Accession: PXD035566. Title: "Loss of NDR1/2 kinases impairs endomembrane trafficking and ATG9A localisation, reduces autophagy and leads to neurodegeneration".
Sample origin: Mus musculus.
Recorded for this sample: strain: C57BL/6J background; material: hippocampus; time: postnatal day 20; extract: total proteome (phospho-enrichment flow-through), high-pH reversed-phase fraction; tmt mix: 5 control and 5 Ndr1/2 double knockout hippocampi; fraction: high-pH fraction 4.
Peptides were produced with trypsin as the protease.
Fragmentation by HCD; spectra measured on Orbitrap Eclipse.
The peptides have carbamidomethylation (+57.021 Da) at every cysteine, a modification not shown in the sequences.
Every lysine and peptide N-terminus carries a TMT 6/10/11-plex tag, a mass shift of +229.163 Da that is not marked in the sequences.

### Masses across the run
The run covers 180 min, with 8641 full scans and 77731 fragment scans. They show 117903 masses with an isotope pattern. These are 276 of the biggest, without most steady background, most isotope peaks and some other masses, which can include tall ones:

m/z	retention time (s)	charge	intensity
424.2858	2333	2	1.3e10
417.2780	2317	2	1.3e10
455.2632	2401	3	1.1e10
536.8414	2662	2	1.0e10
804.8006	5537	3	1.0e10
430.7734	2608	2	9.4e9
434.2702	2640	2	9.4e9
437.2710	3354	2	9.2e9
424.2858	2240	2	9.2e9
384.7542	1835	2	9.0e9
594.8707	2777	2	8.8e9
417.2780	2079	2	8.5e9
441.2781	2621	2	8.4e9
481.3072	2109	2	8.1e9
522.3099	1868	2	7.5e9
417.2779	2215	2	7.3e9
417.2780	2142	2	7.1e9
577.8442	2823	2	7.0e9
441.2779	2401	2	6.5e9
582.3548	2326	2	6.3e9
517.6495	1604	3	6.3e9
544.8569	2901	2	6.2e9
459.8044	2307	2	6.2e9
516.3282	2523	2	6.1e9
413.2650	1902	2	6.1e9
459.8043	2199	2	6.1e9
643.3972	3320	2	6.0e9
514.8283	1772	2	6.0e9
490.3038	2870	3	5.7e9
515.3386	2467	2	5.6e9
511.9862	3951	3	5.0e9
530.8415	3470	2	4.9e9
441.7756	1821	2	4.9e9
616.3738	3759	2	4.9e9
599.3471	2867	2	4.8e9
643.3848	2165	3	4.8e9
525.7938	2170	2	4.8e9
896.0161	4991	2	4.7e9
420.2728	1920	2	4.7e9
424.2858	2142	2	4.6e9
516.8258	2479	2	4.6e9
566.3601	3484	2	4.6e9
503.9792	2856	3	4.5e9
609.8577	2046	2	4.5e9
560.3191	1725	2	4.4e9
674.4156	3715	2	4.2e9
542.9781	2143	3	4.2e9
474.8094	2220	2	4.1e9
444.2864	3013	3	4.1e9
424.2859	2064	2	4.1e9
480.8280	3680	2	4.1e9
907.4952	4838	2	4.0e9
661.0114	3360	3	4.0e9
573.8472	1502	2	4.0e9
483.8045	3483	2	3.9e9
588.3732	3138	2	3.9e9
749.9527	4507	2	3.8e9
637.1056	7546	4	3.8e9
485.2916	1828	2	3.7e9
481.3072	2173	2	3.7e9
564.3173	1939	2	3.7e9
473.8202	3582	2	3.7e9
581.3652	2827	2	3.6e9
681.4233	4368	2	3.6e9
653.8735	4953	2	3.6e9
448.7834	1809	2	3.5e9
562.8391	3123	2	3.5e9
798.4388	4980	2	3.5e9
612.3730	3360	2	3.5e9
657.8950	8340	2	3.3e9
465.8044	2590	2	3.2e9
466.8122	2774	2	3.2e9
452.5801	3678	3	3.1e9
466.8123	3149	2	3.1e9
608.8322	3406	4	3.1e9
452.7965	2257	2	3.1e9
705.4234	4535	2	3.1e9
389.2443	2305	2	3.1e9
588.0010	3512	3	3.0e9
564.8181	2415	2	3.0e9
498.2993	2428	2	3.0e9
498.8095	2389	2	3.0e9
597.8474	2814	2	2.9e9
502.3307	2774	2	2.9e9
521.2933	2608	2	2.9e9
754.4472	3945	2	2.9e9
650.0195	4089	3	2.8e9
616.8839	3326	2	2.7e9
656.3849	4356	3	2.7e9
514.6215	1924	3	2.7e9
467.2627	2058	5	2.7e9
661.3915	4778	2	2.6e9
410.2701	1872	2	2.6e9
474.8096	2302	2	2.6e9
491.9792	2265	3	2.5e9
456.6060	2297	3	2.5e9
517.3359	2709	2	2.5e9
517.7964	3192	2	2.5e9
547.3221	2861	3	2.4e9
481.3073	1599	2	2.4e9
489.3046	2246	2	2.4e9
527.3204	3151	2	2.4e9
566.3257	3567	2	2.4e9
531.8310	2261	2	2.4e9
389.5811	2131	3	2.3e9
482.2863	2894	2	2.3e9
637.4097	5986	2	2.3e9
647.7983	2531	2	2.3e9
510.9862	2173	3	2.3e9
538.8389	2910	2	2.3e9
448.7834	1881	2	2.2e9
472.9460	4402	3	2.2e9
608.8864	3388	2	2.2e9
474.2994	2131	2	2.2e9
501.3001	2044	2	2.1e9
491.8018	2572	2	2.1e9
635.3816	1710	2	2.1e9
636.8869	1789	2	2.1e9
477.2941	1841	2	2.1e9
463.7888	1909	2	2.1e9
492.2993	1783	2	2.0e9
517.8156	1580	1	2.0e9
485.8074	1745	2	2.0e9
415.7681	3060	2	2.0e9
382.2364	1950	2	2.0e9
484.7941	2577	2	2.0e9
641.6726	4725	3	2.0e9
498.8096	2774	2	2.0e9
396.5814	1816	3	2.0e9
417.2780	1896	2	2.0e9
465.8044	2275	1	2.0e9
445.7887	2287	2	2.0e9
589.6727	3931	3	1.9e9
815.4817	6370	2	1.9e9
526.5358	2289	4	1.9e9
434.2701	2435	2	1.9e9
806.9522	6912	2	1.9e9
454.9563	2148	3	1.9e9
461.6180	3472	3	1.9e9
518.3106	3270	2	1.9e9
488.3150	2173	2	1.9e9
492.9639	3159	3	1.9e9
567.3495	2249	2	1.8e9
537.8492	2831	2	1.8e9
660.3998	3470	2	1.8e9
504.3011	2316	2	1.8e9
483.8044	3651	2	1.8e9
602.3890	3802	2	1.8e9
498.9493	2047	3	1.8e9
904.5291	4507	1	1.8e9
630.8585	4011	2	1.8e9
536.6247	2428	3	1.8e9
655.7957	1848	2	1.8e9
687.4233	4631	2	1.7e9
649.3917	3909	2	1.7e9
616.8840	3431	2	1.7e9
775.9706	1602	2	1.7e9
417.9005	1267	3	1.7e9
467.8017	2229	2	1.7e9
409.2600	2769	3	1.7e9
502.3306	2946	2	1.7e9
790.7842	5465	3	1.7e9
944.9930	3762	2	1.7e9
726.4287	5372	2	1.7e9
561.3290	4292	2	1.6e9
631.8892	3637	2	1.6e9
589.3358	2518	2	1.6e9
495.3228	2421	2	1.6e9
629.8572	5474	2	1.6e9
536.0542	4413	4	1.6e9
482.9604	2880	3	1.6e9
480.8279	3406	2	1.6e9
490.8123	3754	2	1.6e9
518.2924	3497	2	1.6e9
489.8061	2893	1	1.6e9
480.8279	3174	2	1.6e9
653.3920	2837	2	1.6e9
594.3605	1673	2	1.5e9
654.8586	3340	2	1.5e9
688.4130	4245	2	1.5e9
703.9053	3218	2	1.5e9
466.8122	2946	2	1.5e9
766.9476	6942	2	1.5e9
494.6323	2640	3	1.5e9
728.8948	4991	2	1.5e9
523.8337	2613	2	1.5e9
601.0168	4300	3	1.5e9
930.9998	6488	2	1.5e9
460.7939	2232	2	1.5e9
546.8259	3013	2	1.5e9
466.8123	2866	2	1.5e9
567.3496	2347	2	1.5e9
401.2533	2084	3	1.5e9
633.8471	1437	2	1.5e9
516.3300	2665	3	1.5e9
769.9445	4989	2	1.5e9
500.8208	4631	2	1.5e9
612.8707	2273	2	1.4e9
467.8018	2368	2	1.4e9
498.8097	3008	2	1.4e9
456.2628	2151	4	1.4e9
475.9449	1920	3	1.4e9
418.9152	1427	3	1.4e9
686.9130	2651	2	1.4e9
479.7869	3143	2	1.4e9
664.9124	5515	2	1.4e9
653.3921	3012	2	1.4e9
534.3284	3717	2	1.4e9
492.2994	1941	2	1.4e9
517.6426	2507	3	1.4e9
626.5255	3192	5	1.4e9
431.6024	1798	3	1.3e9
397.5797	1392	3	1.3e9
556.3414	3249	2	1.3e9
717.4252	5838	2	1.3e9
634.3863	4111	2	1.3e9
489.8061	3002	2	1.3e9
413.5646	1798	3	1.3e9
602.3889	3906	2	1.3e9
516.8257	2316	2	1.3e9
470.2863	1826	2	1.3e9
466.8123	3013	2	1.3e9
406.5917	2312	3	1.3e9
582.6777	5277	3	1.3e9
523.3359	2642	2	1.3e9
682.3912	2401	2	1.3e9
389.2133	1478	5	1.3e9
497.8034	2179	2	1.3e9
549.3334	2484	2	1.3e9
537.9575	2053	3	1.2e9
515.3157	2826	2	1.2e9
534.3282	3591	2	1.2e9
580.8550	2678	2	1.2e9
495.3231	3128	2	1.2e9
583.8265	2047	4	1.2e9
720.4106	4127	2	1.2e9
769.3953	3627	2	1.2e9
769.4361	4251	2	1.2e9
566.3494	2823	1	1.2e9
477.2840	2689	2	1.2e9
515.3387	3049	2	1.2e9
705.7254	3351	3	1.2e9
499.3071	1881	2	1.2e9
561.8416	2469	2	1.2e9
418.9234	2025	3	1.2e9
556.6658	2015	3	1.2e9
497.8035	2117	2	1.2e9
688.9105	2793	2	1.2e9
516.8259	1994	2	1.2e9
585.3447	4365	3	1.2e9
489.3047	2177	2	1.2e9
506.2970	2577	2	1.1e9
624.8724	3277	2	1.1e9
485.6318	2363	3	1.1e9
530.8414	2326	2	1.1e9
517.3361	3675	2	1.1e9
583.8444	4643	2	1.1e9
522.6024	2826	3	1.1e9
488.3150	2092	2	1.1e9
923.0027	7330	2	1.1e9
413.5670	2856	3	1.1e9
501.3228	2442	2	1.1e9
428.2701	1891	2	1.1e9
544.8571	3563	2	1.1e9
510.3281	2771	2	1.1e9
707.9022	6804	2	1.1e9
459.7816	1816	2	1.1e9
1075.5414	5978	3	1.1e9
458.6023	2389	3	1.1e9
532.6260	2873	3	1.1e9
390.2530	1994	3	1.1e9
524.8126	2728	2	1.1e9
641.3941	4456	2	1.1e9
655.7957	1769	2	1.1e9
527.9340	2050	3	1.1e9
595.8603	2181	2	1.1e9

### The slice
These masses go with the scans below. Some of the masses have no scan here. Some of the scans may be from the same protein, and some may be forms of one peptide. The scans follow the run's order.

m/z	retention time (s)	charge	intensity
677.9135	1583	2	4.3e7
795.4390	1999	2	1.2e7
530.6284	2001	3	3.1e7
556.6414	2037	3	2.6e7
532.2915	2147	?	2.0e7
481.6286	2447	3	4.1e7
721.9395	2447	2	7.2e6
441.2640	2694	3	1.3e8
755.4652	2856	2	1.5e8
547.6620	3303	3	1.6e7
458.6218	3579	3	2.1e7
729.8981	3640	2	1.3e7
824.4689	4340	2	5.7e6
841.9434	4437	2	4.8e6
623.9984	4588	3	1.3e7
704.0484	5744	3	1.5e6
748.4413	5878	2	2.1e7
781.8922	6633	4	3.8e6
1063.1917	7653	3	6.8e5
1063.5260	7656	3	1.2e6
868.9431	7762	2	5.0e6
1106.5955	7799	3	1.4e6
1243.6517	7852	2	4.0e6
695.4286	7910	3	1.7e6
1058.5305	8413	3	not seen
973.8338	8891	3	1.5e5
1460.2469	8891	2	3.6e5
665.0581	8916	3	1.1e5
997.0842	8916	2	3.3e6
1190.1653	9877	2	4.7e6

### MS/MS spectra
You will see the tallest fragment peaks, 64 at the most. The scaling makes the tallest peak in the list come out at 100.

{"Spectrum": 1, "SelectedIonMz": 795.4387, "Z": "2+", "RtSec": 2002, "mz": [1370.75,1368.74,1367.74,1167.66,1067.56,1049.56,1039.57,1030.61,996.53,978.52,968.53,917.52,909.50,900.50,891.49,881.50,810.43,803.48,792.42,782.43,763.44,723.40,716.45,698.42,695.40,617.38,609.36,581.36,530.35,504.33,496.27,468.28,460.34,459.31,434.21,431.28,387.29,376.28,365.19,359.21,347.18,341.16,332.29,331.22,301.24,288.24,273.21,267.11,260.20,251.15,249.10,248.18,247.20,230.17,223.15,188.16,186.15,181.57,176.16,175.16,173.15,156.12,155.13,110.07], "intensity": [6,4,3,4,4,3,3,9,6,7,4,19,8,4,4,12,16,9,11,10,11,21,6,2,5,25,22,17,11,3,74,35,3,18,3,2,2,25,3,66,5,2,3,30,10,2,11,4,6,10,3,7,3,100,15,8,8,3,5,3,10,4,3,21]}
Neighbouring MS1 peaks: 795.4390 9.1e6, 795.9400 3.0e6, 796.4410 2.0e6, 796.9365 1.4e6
Fragment annotation: 376.28 y1; 359.21 b1; 496.27 b2; 609.36 b3; 723.40 b4; 810.43 b5; 909.50 b6; 996.53 b7; 1067.56 b8; 459.31 y2-CH4SO; 530.35 y3-CH4SO; 617.38 y4-CH4SO; 716.45 y5-CH4SO; 803.48 y6-CH4SO; 917.52 y7-CH4SO; 1030.61 y8-CH4SO; 1167.66 y9-CH4SO; 792.42 b5-H2O; 891.49 b6-H2O; 978.52 b7-H2O; 1049.56 b8-H2O; 331.22 a1; 468.28 a2; 581.36 a3; 695.40 a4; 782.43 a5; 881.50 a6; 968.53 a7; 1039.57 a8; 763.44 parent-CH4SO^2; 223.15 internal-HI-CO; 251.15 internal-HI; 365.19 internal-HIN; 110.07 imm H; 230.17 intact tag
Sequence: EHINSVSAM[Oxidation]K (99%)

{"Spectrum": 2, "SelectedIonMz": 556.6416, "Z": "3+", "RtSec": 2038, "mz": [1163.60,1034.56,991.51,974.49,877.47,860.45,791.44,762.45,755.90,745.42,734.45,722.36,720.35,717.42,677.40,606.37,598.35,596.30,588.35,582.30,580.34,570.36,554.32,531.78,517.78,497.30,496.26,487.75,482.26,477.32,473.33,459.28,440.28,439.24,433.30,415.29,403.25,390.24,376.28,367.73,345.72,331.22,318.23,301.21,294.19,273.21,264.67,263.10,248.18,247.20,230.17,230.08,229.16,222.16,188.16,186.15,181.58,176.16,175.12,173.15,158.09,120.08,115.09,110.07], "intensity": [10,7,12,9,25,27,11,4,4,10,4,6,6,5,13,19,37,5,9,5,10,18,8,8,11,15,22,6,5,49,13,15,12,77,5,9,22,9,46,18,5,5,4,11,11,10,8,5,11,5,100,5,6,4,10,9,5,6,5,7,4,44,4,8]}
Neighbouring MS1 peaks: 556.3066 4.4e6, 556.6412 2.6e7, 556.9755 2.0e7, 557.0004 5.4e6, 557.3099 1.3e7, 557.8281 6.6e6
Fragment annotation: 376.28 y1; 477.32 y2; 606.37 y3; 677.40 y4; 791.44 y5; 301.21 b1; 229.16 b2^2; 762.45 b5; 877.47 b6; 439.24 b6^2; 991.51 b7; 496.26 b7^2; 531.78 b8^2; 596.30 b9^2; 588.35 y3-H2O; 440.28 b2-NH3; 497.30 b3-NH3; 598.35 b4-NH3; 745.42 b5-NH3; 860.45 b6-NH3; 974.49 b7-NH3; 487.75 b7-NH3^2; 273.21 a1; 734.45 a5; 230.08 internal-DN; 263.10 internal-FD; 120.08 imm F; 230.17 intact tag
Sequence: ARGTFDNAETK (99%)

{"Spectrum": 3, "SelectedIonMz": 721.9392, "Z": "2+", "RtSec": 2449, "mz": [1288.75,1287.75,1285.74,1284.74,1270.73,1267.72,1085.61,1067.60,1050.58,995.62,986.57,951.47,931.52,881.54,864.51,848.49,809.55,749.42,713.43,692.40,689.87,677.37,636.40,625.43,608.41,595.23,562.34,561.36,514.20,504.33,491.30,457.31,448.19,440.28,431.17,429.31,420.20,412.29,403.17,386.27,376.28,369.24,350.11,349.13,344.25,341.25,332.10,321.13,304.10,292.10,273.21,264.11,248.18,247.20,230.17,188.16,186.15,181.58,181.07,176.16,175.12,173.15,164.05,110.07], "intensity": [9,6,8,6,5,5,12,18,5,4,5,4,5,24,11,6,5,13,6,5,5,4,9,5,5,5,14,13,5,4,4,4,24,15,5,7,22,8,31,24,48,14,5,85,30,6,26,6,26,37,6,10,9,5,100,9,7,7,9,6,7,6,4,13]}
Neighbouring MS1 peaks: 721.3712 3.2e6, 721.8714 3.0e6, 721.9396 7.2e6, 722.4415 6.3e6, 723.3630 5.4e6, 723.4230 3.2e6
Fragment annotation: 376.28 y1; 491.30 y2; 562.34 y3; 677.37 y4; 986.57 y7; 386.27 b1; 457.31 b2; 881.54 b6; 1067.60 b8; 440.28 b2-NH3; 636.40 b4-NH3; 864.51 b6-NH3; 1050.58 b8-NH3; 429.31 a2; 713.43 parent-NH3^2; 230.17 intact tag
Sequence: RAPVIDADK (99%)

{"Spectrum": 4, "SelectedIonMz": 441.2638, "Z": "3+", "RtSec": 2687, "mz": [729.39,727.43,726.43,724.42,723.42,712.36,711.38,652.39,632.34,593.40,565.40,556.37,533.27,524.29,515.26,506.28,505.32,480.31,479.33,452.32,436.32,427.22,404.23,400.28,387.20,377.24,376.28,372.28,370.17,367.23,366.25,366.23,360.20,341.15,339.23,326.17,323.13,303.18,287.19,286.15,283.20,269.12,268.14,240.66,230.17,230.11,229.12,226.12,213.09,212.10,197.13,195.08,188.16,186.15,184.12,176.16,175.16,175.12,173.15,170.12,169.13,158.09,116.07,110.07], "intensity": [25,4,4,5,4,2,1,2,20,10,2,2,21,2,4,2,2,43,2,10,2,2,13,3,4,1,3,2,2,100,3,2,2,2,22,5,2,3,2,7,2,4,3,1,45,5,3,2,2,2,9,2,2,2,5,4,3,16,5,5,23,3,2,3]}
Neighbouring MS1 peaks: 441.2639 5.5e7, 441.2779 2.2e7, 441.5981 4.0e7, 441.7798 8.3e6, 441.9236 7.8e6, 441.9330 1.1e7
Fragment annotation: 175.12 y1; 303.18 y2; 404.23 y3; 533.27 y4; 632.34 y5; 729.39 y6; 367.23 b1; 184.12 b1^2; 480.31 b2; 240.66 b2^2; 593.40 b3; 158.09 y1-NH3; 286.15 y2-NH3; 387.20 y3-NH3; 515.26 y4-H2O; 711.38 y6-H2O; 712.36 y6-NH3; 339.23 a1; 452.32 a2; 565.40 a3; 169.13 internal-PV-CO; 197.13 internal-PV; 212.10 internal-TQ-H2O; 229.12 internal-VE; 230.11 internal-TQ; 326.17 internal-PVE; 427.22 internal-PVET; 110.07 imm H; 230.17 intact tag
Sequence: HLLPVETQR (99%)

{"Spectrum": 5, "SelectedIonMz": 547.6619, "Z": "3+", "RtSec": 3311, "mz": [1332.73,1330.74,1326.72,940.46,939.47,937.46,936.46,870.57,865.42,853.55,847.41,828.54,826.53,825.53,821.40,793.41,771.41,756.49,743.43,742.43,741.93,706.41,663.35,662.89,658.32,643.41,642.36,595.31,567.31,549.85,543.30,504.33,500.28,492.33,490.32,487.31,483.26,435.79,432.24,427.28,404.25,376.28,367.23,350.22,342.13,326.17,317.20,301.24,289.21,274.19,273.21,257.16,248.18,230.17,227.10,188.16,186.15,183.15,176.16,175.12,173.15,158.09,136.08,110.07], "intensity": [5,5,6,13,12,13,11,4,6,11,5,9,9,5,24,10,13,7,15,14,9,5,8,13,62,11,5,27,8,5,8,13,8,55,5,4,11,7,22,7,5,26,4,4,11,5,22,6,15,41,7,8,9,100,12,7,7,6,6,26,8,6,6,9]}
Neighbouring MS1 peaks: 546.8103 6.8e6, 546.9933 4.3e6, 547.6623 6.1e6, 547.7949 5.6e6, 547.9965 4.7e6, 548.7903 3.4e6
Fragment annotation: 376.28 y1; 504.33 y2; 870.57 y5; 435.79 y5^2; 492.33 y6^2; 549.85 y7^2; 662.89 y9^2; 317.20 b1; 543.30 b3; 658.32 b4; 771.41 b5; 487.31 y2-NH3; 643.41 y3-NH3; 756.49 y4-NH3; 853.55 y5-NH3; 427.28 y5-NH3^2; 289.21 a1; 326.17 internal-DLP; 342.13 internal-PED; 230.17 intact tag
Sequence: SPEDLPLRQK (99%)

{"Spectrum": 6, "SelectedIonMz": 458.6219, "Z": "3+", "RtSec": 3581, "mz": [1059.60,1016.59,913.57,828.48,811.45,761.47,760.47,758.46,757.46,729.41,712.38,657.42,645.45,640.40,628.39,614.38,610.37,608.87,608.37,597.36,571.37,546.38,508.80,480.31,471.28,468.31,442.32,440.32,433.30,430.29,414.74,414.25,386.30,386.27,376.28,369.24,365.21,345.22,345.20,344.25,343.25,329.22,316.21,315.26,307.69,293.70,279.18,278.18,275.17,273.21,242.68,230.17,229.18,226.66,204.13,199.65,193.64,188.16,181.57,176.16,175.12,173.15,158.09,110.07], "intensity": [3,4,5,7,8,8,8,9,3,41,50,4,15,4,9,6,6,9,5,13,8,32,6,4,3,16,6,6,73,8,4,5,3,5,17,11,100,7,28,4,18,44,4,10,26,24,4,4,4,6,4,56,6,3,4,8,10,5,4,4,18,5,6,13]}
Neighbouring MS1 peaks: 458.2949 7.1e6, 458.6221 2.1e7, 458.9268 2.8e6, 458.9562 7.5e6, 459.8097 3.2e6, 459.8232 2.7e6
Fragment annotation: 376.28 y1; 433.30 y2; 546.38 y3; 645.45 y4; 386.27 b1; 193.64 b1^2; 614.38 b3; 307.69 b3^2; 729.41 b4; 365.21 b4^2; 828.48 b5; 414.74 b5^2; 471.28 b6^2; 468.31 b2-NH3; 597.36 b3-NH3; 712.38 b4-NH3; 811.45 b5-NH3; 230.17 intact tag
Sequence: RVEDVLGK (99%)

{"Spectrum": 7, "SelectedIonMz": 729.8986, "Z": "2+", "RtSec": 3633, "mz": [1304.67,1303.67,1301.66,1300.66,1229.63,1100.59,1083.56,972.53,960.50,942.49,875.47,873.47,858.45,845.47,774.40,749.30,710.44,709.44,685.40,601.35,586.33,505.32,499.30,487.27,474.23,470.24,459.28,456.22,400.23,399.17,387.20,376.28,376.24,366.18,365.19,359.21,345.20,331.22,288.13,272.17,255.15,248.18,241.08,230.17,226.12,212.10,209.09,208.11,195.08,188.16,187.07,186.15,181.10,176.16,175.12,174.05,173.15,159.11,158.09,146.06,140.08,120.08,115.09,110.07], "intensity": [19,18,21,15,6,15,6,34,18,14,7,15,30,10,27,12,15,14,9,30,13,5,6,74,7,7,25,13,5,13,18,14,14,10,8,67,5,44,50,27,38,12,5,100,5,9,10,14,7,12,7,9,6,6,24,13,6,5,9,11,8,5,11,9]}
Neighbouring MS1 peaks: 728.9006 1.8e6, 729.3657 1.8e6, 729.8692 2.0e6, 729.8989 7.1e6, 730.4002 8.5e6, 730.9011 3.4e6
Fragment annotation: 175.12 y1; 272.17 y2; 400.23 y3; 499.30 y4; 586.33 y5; 685.40 y6; 875.47 y7; 972.53 y8; 1100.59 y9; 359.21 b1; 487.27 b2; 774.40 b4; 873.47 b5; 960.50 b6; 158.09 y1-NH3; 255.15 y2-NH3; 858.45 y7-NH3; 1083.56 y9-NH3; 470.24 b2-NH3; 942.49 b6-H2O; 331.22 a1; 459.28 a2; 845.47 a5; 226.12 internal-QP; 288.13 internal-PW[Trp->Kynurenin]; 387.20 internal-PW[Trp->Kynurenin]V; 474.23 internal-PW[Trp->Kynurenin]VS; 230.17 intact tag
Sequence: EQPW[Trp->Kynurenin]VSVQPR (90%)

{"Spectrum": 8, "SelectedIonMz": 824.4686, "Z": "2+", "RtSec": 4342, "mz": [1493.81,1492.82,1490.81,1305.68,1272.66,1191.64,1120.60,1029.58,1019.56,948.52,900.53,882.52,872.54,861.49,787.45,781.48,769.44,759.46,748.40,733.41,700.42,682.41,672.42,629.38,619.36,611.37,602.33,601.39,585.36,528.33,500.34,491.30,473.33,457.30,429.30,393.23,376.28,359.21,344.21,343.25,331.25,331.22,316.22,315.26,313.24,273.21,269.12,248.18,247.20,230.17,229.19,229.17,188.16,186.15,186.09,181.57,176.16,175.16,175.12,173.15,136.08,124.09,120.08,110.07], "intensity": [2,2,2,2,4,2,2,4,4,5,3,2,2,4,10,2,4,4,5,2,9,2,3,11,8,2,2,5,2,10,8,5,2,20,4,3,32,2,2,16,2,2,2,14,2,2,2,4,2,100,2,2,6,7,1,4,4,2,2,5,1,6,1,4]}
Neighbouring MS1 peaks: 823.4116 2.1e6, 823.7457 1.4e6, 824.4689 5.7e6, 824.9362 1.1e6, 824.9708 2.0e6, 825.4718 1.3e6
Fragment annotation: 376.28 y1; 491.30 y2; 619.36 y3; 748.40 y4; 861.49 y5; 948.52 y6; 1019.56 y7; 1120.60 y8; 1191.64 y9; 1305.68 y10; 343.25 b1; 457.30 b2; 528.33 b3; 629.38 b4; 700.42 b5; 787.45 b6; 900.53 b7; 1029.58 b8; 1272.66 b10; 602.33 y3-NH3; 611.37 b4-H2O; 682.41 b5-H2O; 769.44 b6-H2O; 882.52 b7-H2O; 315.26 a1; 429.30 a2; 500.34 a3; 601.39 a4; 672.42 a5; 759.46 a6; 872.54 a7; 186.09 internal-NA; 230.17 intact tag
Sequence: LNATASLEQDK (99%)

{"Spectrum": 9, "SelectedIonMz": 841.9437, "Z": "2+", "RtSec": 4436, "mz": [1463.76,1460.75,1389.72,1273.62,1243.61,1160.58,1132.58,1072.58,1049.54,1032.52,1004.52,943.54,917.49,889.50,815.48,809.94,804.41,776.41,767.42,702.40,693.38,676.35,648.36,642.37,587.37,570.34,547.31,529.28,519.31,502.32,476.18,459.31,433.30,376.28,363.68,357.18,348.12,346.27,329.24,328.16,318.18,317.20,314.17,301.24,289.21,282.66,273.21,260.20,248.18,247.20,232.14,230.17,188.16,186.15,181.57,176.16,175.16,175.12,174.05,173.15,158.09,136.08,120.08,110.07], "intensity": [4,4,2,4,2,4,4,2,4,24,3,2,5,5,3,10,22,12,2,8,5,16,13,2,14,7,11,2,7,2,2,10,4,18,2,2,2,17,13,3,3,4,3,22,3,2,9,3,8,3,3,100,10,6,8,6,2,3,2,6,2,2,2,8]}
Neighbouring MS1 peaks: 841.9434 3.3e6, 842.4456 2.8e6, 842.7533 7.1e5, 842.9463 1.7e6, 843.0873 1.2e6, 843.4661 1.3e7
Fragment annotation: 376.28 y1; 329.24 b1; 547.31 b2; 676.35 b3; 804.41 b4; 917.49 b5; 1032.52 b6; 1160.58 b7; 459.31 y2-CH4SO; 587.37 y3-CH4SO; 702.40 y4-CH4SO; 815.48 y5-CH4SO; 943.54 y6-CH4SO; 1072.58 y7-CH4SO; 1243.61 b8-CH4SO; 301.24 a1; 519.31 a2; 648.36 a3; 776.41 a4; 889.50 a5; 1004.52 a6; 1132.58 a7; 809.94 parent-CH4SO^2; 357.18 internal-QID; 476.18 internal-W[Dioxidation]EQ; 230.17 intact tag
Sequence: VW[Dioxidation]EQIDQM[Oxidation]K (90%)

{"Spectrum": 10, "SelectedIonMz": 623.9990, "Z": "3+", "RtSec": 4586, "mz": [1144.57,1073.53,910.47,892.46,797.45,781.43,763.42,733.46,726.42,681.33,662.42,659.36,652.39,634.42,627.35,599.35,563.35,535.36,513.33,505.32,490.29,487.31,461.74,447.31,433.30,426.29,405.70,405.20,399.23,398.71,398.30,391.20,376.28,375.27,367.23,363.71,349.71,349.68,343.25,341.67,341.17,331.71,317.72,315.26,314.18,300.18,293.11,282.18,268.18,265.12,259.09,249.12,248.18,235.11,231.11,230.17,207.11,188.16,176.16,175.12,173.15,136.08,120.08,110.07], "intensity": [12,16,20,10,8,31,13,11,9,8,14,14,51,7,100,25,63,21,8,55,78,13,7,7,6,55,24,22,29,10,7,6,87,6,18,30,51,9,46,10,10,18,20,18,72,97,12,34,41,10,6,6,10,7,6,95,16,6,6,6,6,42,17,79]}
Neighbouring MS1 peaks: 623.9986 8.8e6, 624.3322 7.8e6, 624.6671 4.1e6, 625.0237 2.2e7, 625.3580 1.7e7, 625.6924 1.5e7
Fragment annotation: 376.28 y1; 505.32 y2; 652.39 y3; 781.43 y4; 910.47 y5; 1073.53 y6; 1144.57 y7; 343.25 b1; 490.29 b2; 627.35 b3; 314.18 b3^2; 726.42 b4; 363.71 b4^2; 797.45 b5; 399.23 b5^2; 487.31 y2-H2O; 763.42 y4-H2O; 892.46 y5-H2O; 426.29 b2-CH4SO; 563.35 b3-CH4SO; 662.42 b4-CH4SO; 733.46 b5-CH4SO; 315.26 a1; 599.35 a3; 207.11 internal-AY-CO; 235.11 internal-AY; 259.09 internal-EE; 265.12 internal-YE-CO; 293.11 internal-YE; 110.07 imm H; 120.08 imm F; 136.08 imm Y; 230.17 intact tag
Sequence: LM[Oxidation]HVAYEEFEK (99%)

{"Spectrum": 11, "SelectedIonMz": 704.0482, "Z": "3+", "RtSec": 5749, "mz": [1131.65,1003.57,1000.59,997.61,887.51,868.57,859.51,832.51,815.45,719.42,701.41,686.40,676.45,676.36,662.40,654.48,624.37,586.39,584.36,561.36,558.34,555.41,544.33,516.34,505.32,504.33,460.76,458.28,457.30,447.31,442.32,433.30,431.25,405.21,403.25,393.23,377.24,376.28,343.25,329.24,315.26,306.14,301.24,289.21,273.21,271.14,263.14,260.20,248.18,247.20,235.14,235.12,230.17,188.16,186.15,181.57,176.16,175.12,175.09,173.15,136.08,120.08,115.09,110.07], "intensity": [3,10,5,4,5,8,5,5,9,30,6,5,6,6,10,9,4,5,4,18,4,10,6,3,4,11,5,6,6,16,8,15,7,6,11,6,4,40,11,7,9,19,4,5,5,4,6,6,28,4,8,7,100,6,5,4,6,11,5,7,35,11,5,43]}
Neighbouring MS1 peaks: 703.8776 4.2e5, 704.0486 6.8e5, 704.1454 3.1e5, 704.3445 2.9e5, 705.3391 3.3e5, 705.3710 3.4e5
Fragment annotation: 376.28 y1; 403.25 y4^2; 460.76 y5^2; 343.25 b1; 457.30 b2; 558.34 b3; 686.40 b4; 815.45 b5; 586.39 y3-NH3; 315.26 a1; 120.08 imm F; 230.17 intact tag
Sequence: LNTQEIFDDW[Oxidation]ARK (75%) or none of these (25%)

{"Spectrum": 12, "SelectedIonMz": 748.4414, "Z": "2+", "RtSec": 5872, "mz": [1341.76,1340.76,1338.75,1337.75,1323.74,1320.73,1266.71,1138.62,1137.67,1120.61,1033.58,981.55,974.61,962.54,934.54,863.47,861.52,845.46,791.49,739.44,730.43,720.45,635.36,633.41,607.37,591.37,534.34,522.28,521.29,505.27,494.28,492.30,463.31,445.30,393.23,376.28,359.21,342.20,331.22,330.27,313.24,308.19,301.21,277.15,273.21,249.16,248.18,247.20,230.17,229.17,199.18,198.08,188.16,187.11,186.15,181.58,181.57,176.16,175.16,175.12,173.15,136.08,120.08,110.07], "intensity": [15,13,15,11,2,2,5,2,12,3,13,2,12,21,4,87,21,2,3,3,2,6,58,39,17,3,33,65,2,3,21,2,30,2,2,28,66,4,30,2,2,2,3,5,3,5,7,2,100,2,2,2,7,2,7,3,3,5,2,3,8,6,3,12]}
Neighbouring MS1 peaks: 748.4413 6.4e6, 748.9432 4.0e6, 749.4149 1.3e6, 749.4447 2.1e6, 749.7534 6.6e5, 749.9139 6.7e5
Fragment annotation: 376.28 y1; 463.31 y2; 534.34 y3; 633.41 y4; 861.52 y6; 974.61 y7; 1137.67 y8; 359.21 b1; 522.28 b2; 635.36 b3; 863.47 b5; 962.54 b6; 1033.58 b7; 1120.61 b8; 445.30 y2-H2O; 730.43 b4-H2O; 845.46 b5-H2O; 331.22 a1; 494.28 a2; 607.37 a3; 934.54 a6; 739.44 parent-H2O^2; 249.16 internal-YL-CO; 277.15 internal-YL; 342.20 internal-LID; 505.27 internal-YLID; 136.08 imm Y; 230.17 intact tag
Sequence: EYLIDVASK (99%)

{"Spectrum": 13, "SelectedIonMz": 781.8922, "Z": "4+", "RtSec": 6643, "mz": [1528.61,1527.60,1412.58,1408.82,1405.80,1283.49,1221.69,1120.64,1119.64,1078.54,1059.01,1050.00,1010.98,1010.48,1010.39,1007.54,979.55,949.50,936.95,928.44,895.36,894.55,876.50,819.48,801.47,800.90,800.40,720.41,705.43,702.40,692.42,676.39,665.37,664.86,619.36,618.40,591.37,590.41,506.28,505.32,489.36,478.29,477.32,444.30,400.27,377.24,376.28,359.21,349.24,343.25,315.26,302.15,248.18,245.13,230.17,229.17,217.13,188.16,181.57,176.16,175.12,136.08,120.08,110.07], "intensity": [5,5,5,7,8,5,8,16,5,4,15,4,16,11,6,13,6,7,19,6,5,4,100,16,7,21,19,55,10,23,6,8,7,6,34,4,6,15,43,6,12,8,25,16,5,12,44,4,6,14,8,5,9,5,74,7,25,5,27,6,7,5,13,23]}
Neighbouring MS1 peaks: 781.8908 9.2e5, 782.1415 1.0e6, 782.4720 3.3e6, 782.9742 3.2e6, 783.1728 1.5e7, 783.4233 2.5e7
Fragment annotation: 376.28 y1; 477.32 y2; 590.41 y3; 705.43 y4; 949.50 y6; 1078.54 y7; 800.40 y12^2; 936.95 y15^2; 1010.48 y16^2; 1059.01 y17^2; 377.24 b1; 506.28 b2; 619.36 b3; 720.41 b4; 819.48 b5; 876.50 b6; 1007.54 b7; 928.44 y15-NH3^2; 1050.00 y17-H2O^2; 702.40 b4-H2O; 801.47 b5-H2O; 349.24 a1; 478.29 a2; 591.37 a3; 692.42 a4; 979.55 a7; 217.13 internal-PF-CO; 245.13 internal-PF; 302.15 internal-PFG; 110.07 imm H; 120.08 imm F; 230.17 intact tag; 800.90 y12^2 iso1; 1010.98 y16^2 iso1
Sequence: FEITVGMPFGTN[Deamidated]GNRGHEEDDITK selected as M+1 (85%) or none of these (15%)

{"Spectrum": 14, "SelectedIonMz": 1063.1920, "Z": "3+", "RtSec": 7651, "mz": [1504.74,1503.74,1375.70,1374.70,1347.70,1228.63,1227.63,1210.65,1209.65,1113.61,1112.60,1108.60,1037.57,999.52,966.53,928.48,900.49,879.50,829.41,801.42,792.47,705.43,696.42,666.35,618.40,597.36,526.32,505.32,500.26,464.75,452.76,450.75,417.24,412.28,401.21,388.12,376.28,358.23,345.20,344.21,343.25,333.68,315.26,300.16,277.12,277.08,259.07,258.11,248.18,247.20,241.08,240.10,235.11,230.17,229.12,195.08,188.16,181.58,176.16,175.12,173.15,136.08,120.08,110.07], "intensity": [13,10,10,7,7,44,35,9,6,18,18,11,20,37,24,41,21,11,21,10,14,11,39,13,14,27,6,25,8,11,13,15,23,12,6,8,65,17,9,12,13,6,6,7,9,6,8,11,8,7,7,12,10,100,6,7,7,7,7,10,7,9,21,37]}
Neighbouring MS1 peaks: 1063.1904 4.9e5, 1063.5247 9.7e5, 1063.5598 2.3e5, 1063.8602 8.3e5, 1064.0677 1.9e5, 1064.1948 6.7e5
Fragment annotation: 175.12 y1; 358.23 b1; 526.32 b3; 597.36 b4; 696.42 b5; 417.24 b6^2; 452.76 b7^2; 110.07 imm H; 120.08 imm F; 230.17 intact tag
Sequence: QPAAVHALIDETQNCDDIAM[Oxidation]NFLVTR (90%)

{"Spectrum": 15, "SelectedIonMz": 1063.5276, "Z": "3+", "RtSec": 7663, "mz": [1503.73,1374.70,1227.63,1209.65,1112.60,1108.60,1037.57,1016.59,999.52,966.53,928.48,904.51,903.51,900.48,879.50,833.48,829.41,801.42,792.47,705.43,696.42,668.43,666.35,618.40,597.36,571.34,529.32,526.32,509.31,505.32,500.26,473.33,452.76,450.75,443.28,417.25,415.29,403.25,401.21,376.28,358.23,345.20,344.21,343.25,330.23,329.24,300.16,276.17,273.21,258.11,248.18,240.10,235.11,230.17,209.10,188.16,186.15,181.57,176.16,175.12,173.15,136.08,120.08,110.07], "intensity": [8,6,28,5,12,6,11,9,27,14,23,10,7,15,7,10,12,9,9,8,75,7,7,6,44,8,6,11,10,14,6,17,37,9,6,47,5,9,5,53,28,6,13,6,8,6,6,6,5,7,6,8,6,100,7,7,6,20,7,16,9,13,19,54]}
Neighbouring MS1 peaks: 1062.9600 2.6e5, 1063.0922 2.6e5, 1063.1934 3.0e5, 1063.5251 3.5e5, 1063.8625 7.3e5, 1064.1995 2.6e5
Fragment annotation: 175.12 y1; 276.17 y2; 358.23 b1; 526.32 b3; 597.36 b4; 696.42 b5; 833.48 b6; 417.25 b6^2; 904.51 b7; 452.76 b7^2; 509.31 b8^2; 903.51 y8-CH4SO; 1016.59 y9-CH4SO; 330.23 a1; 668.43 a5; 300.16 internal-DIA; 110.07 imm H; 120.08 imm F; 230.17 intact tag
Sequence: QPAAVHALIDETQNCDDIAM[Oxidation]NFLVTR selected as M+1 (90%)

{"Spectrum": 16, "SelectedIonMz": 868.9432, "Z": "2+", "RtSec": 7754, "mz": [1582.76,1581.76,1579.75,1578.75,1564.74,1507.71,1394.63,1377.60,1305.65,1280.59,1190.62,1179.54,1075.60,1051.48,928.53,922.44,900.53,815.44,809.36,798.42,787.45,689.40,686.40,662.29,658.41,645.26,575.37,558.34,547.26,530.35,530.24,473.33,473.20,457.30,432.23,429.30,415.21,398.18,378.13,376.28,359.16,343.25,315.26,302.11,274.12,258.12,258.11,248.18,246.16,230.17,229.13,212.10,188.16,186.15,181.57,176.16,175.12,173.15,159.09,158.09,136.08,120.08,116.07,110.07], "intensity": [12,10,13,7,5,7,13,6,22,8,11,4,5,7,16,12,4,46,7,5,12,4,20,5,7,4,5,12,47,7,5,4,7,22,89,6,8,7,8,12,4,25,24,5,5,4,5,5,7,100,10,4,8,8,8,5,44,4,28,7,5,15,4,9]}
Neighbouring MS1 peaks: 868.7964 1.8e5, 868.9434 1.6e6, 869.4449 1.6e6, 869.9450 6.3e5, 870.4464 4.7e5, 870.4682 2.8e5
Fragment annotation: 175.12 y1; 246.16 y2; 432.23 y3; 547.26 y4; 662.29 y5; 809.36 y6; 922.44 y7; 1051.48 y8; 1179.54 y9; 1280.59 y10; 1394.63 y11; 343.25 b1; 457.30 b2; 558.34 b3; 686.40 b4; 815.44 b5; 928.53 b6; 1075.60 b7; 1190.62 b8; 1305.65 b9; 158.09 y1-NH3; 229.13 y2-NH3; 415.21 y3-NH3; 530.24 y4-NH3; 645.26 y5-NH3; 1377.60 y11-NH3; 798.42 b5-NH3; 315.26 a1; 429.30 a2; 530.35 a3; 658.41 a4; 787.45 a5; 900.53 a6; 258.11 internal-QE; 258.12 internal-WA; 274.12 internal-DW-CO; 302.11 internal-DW; 359.16 internal-TQE; 378.13 internal-FDD; 473.20 internal-NTQE; 120.08 imm F; 159.09 imm W; 230.17 intact tag
Sequence: LNTQEIFDDWAR (99%)

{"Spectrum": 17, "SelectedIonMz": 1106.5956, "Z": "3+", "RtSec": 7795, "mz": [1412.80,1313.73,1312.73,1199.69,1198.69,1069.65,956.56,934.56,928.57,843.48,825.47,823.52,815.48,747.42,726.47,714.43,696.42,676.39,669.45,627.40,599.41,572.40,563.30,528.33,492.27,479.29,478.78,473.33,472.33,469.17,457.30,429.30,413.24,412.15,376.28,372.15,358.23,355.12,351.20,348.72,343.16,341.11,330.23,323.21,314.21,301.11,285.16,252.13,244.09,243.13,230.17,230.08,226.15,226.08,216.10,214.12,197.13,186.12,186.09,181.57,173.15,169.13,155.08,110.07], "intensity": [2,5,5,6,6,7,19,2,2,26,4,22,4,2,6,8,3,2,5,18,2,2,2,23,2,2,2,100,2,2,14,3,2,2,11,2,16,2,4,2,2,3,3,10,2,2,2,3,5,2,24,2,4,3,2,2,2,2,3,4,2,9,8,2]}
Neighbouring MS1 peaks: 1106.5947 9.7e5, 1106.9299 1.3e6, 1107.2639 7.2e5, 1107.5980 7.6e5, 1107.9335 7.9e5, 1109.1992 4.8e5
Fragment annotation: 376.28 y1; 473.33 y2; 572.40 y3; 669.45 y4; 726.47 y5; 823.52 y6; 358.23 b1; 457.30 b2; 528.33 b3; 627.40 b4; 714.43 b5; 843.48 b6; 956.56 b7; 1069.65 b8; 1198.69 b9; 1312.73 b10; 934.56 y7-NH3; 696.42 b5-H2O; 825.47 b6-H2O; 330.23 a1; 429.30 a2; 599.41 a4; 815.48 a6; 928.57 a7; 155.08 internal-PG; 169.13 internal-PV-CO; 186.09 internal-GQ; 186.12 internal-NV-CO; 197.13 internal-PV; 214.12 internal-NV; 216.10 internal-EN-CO; 226.08 internal-EN-H2O; 230.08 internal-DGG; 243.13 internal-EL; 244.09 internal-EN; 252.13 internal-PGP; 285.16 internal-VGQ; 301.11 internal-QDG; 343.16 internal-ENV; 351.20 internal-PGPV; 372.15 internal-NEQ; 230.17 intact tag; 1199.69 b9 iso1; 1313.73 b10 iso1
Sequence: QVAVSELLENVGQVNEQDGGAQPGPVPK (99%)

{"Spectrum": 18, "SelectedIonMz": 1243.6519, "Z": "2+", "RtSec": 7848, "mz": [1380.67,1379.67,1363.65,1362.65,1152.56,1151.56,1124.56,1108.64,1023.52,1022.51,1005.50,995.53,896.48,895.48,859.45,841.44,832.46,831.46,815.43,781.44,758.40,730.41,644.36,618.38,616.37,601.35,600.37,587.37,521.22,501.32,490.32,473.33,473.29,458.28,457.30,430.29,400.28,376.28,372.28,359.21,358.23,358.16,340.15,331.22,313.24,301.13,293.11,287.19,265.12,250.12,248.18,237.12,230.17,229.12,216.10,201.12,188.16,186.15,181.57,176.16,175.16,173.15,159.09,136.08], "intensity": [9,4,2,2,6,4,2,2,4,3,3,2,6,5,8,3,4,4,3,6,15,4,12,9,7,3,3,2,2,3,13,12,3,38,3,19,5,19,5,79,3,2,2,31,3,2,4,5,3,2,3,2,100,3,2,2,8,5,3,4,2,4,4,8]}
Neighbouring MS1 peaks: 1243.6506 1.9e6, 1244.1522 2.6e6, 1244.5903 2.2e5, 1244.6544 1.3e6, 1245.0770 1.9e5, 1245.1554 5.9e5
Fragment annotation: 376.28 y1; 490.32 y2; 618.38 y3; 781.44 y4; 895.48 y5; 359.21 b1; 458.28 b2; 644.36 b3; 758.40 b4; 859.45 b5; 1022.51 b6; 1151.56 b7; 1379.67 b9; 473.29 y2-NH3; 600.37 y3-H2O; 601.35 y3-NH3; 841.44 b5-H2O; 1362.65 b9-NH3; 331.22 a1; 430.29 a2; 616.37 a3; 730.41 a4; 831.46 a5; 201.12 internal-LD-CO; 216.10 internal-NT; 229.12 internal-LD; 237.12 internal-TY-CO; 265.12 internal-TY; 293.11 internal-YE; 301.13 internal-WN; 340.15 internal-ELD-H2O; 358.16 internal-ELD; 521.22 internal-YELD; 136.08 imm Y; 159.09 imm W; 230.17 intact tag; 896.48 y5 iso1; 1363.65 b9-NH3 iso1
Sequence: EVWNTYELDLVNYQNK (99%)

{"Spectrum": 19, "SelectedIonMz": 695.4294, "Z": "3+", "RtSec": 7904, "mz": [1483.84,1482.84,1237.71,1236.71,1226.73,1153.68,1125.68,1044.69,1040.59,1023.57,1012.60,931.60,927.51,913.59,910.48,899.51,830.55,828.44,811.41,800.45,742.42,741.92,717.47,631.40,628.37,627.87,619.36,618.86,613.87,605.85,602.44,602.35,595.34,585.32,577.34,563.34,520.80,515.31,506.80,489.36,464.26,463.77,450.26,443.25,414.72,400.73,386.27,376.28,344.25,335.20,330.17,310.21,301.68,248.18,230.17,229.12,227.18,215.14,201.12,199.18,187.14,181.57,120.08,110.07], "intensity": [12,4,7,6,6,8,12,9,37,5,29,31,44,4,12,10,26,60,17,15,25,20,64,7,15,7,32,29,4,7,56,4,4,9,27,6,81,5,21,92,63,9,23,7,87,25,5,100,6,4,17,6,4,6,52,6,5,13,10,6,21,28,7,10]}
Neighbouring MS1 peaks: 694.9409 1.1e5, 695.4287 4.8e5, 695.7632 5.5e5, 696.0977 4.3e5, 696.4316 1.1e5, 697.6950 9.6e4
Fragment annotation: 376.28 y1; 489.36 y2; 602.44 y3; 717.47 y4; 830.55 y5; 931.60 y6; 1044.69 y7; 386.27 b1; 515.31 b2; 602.35 b3; 301.68 b3^2; 828.44 b5; 414.72 b5^2; 927.51 b6; 464.26 b6^2; 1040.59 b7; 520.80 b7^2; 1153.68 b8; 577.34 b8^2; 627.87 b9^2; 1482.84 b11; 741.92 b11^2; 913.59 y6-H2O; 585.32 b3-NH3; 811.41 b5-NH3; 910.48 b6-NH3; 1023.57 b7-NH3; 1236.71 b9-H2O; 618.86 b9-H2O^2; 800.45 a5; 899.51 a6; 1012.60 a7; 1125.68 a8; 187.14 internal-LT-CO; 199.18 internal-LL-CO; 201.12 internal-EV-CO; 215.14 internal-LT; 227.18 internal-LL; 229.12 internal-EV; 330.17 internal-TLD; 443.25 internal-LTLD; 230.17 intact tag; 619.36 b9-H2O^2 iso1; 742.42 b11^2 iso1; 1237.71 b9-H2O iso1
Sequence: RESPEVLLTLDILK (99%)

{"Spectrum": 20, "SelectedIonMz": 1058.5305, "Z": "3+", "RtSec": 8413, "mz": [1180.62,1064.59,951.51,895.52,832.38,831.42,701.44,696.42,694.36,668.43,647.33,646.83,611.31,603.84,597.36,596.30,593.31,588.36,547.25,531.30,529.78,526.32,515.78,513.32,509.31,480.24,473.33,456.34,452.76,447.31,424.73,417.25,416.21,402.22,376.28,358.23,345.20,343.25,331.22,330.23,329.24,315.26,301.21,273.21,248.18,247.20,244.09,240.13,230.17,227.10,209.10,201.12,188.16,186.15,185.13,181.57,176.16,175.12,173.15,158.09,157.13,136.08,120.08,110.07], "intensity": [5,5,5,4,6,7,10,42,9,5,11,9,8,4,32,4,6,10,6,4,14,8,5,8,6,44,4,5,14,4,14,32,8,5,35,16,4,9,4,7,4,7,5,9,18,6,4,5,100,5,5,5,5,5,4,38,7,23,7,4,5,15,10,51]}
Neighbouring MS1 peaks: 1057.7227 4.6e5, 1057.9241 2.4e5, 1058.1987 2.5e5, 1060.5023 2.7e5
Fragment annotation: 175.12 y1; 951.51 y8; 1064.59 y9; 358.23 b1; 526.32 b3; 597.36 b4; 696.42 b5; 417.25 b6^2; 452.76 b7^2; 509.31 b8^2; 158.09 y1-NH3; 330.23 a1; 668.43 a5; 240.13 internal-PAA; 110.07 imm H; 120.08 imm F; 230.17 intact tag
Sequence: QPAAVHALIDETQNCDDIAMNFLVTR selected as M+2 (90%)

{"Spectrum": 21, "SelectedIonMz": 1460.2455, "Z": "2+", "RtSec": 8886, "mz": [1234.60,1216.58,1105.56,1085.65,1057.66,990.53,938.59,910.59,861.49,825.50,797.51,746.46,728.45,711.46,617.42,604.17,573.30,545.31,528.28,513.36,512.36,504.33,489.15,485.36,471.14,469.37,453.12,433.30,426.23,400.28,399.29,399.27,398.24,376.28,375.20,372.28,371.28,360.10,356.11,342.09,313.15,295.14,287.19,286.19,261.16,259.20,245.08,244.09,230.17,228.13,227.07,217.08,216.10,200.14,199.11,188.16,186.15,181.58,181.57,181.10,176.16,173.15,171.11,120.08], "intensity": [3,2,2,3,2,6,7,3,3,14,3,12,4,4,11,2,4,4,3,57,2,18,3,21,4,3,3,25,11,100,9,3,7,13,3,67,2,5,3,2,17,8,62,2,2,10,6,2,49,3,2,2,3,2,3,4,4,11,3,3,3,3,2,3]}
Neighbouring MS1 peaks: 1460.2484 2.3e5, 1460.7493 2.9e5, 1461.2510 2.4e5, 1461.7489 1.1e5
Fragment annotation: 376.28 y1; 433.30 y2; 504.33 y3; 617.42 y4; 746.46 y5; 861.49 y6; 990.53 y7; 1105.56 y8; 1234.60 y9; 287.19 b1; 400.28 b2; 513.36 b3; 711.46 b5; 825.50 b6; 938.59 b7; 1085.65 b8; 728.45 y5-H2O; 1216.58 y9-H2O; 259.20 a1; 372.28 a2; 485.36 a3; 797.51 a6; 910.59 a7; 1057.66 a8; 171.11 internal-PT-CO; 181.10 internal-PT-H2O; 199.11 internal-PT; 200.14 internal-NL-CO; 216.10 internal-TN; 217.08 internal-DE-CO; 227.07 internal-DE-H2O; 228.13 internal-NL; 244.09 internal-QD; 245.08 internal-DE; 261.16 internal-LF; 295.14 internal-PTN-H2O; 313.15 internal-PTN; 342.09 internal-DED-H2O; 360.10 internal-DED; 375.20 internal-NLF; 426.23 internal-IPTN; 489.15 internal-DEDE; 573.30 internal-PTNLF; 120.08 imm F; 230.17 intact tag
Sequence: GIIPTNLFLQDEDEDEDELAGK (99%)

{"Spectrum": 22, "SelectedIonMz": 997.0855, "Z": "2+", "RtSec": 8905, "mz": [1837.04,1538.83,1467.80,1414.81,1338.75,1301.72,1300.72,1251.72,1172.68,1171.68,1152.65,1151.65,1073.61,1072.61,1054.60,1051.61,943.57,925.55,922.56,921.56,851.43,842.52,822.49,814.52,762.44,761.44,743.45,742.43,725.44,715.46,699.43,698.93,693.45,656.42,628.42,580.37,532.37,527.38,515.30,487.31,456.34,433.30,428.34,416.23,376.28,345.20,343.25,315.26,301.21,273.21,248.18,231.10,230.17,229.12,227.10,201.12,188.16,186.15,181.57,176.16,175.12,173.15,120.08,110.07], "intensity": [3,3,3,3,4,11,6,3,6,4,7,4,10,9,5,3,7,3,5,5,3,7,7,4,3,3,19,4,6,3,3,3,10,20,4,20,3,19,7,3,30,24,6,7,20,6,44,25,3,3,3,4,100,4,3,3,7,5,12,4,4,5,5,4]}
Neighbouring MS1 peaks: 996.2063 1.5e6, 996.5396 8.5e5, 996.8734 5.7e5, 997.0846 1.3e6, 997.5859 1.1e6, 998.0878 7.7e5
Fragment annotation: 376.28 y1; 433.30 y2; 580.37 y3; 693.45 y4; 822.49 y5; 921.56 y6; 1151.65 y8; 343.25 b1; 456.34 b2; 527.38 b3; 656.42 b4; 743.45 b5; 842.52 b6; 943.57 b7; 1072.61 b8; 1171.68 b9; 1300.72 b10; 725.44 b5-H2O; 925.55 b7-H2O; 1054.60 b8-H2O; 315.26 a1; 428.34 a2; 628.42 a4; 715.46 a5; 814.52 a6; 201.12 internal-VT; 229.12 internal-EV; 231.10 internal-TE; 120.08 imm F; 230.17 intact tag; 922.56 y6 iso1; 1073.61 b8 iso1
Sequence: LLAESVTEVEIFGK (99%)

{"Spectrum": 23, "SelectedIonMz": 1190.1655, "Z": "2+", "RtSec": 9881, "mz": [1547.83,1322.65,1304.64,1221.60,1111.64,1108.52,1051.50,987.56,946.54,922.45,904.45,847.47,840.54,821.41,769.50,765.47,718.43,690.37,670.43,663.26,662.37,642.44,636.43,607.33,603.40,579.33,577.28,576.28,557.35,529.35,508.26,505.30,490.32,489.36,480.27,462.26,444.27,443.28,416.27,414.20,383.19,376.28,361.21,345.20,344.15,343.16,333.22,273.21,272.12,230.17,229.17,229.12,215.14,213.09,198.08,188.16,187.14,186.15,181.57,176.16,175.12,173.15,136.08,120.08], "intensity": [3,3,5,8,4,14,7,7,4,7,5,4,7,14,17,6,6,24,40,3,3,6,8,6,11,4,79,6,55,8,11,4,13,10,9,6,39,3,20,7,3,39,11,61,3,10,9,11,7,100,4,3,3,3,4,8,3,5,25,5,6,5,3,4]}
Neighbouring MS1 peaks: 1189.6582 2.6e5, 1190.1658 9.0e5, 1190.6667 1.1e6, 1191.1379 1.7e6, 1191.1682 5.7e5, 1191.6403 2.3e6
Fragment annotation: 376.28 y1; 489.36 y2; 636.43 y3; 765.47 y4; 345.20 b1; 444.27 b2; 557.35 b3; 670.43 b4; 769.50 b5; 840.54 b6; 416.27 a2; 529.35 a3; 642.44 a4; 120.08 imm F; 230.17 intact tag
Sequence: DVLLVAQGEM[Oxidation]ALEEFLK (99%)
Probable second peptide in the scan: MTDIMTEGITIVEDINK (2+, m/z 1191.14): 462.26 b2; 490.32 y2; 577.28 b3; 603.40 y3; 690.37 b4; 718.43 y4; 821.41 b5; 847.47 y5; 922.45 b6; 946.54 y6; 1051.50 b7; 1108.52 b8; 1221.60 b9; 1322.65 b10

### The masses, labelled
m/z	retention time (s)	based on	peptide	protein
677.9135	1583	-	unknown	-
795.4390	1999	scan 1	EHINSVSAM[Oxidation]K	Dync1h1
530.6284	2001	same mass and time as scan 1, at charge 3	EHINSVSAM[Oxidation]K	Dync1h1
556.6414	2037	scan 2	ARGTFDNAETK	Dync1h1
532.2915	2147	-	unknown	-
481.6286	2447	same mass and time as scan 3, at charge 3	RAPVIDADK	Dync1h1
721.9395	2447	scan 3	RAPVIDADK	Dync1h1
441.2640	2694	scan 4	HLLPVETQR	Dync1h1
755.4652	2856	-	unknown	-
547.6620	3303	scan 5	SPEDLPLRQK	Wfs1
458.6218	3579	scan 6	RVEDVLGK	Dync1h1
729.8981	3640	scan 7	EQPW[Trp->Kynurenin]VSVQPR	Dync1h1
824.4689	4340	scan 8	LNATASLEQDK	Wfs1
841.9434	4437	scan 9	VW[Dioxidation]EQIDQM[Oxidation]K	Dync1h1
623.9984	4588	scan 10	LM[Oxidation]HVAYEEFEK	Dync1h1
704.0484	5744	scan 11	LNTQEIFDDW[Oxidation]ARK (uncertain)	Dync1h1, if the peptide is right
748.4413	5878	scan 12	EYLIDVASK	Wfs1
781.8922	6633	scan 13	FEITVGMPFGTN[Deamidated]GNRGHEEDDITK selected as M+1	Wfs1
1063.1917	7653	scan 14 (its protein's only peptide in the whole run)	QPAAVHALIDETQNCDDIAM[Oxidation]NFLVTR	Extl2 (rests on one peptide)
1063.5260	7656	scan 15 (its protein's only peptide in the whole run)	QPAAVHALIDETQNCDDIAM[Oxidation]NFLVTR selected as M+1	Extl2 (rests on one peptide)
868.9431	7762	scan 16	LNTQEIFDDWAR	Dync1h1
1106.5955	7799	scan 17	QVAVSELLENVGQVNEQDGGAQPGPVPK	Wfs1
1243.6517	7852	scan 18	EVWNTYELDLVNYQNK	Dync1h1
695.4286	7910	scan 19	RESPEVLLTLDILK	Dync1h1
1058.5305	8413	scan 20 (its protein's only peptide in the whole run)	QPAAVHALIDETQNCDDIAMNFLVTR selected as M+2	Extl2 (rests on one peptide)
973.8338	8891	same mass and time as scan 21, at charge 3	GIIPTNLFLQDEDEDEDELAGK	Wfs1
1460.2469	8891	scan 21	GIIPTNLFLQDEDEDEDELAGK	Wfs1
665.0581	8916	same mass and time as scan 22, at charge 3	LLAESVTEVEIFGK	Dync1h1
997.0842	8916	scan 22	LLAESVTEVEIFGK	Dync1h1
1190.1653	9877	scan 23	DVLLVAQGEM[Oxidation]ALEEFLK	Dync1h1

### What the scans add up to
- Scans 1, 2, 3, 4, 6, 7, 9, 10, 16, 18, 19, 22 and 23: 13 peptides of Cytoplasmic dynein 1 heavy chain 1 (Dync1h1, Q9JHU4). These scans cover residues 119-127, 290-303, 399-409, 662-669, 691-702, 1087-1097, 1337-1355, 1446-1462, 1466-1481, 1497-1506, 1557-1565 and 1714-1727 of its 4644 residues. Scan 11 may belong here too.
- Scans 5, 8, 12, 13, 17 and 21: 6 peptides of Wolframin (Wfs1, P56695). These scans cover residues 27-37, 195-222, 258-289, 303-311 and 777-800 of its 890 residues.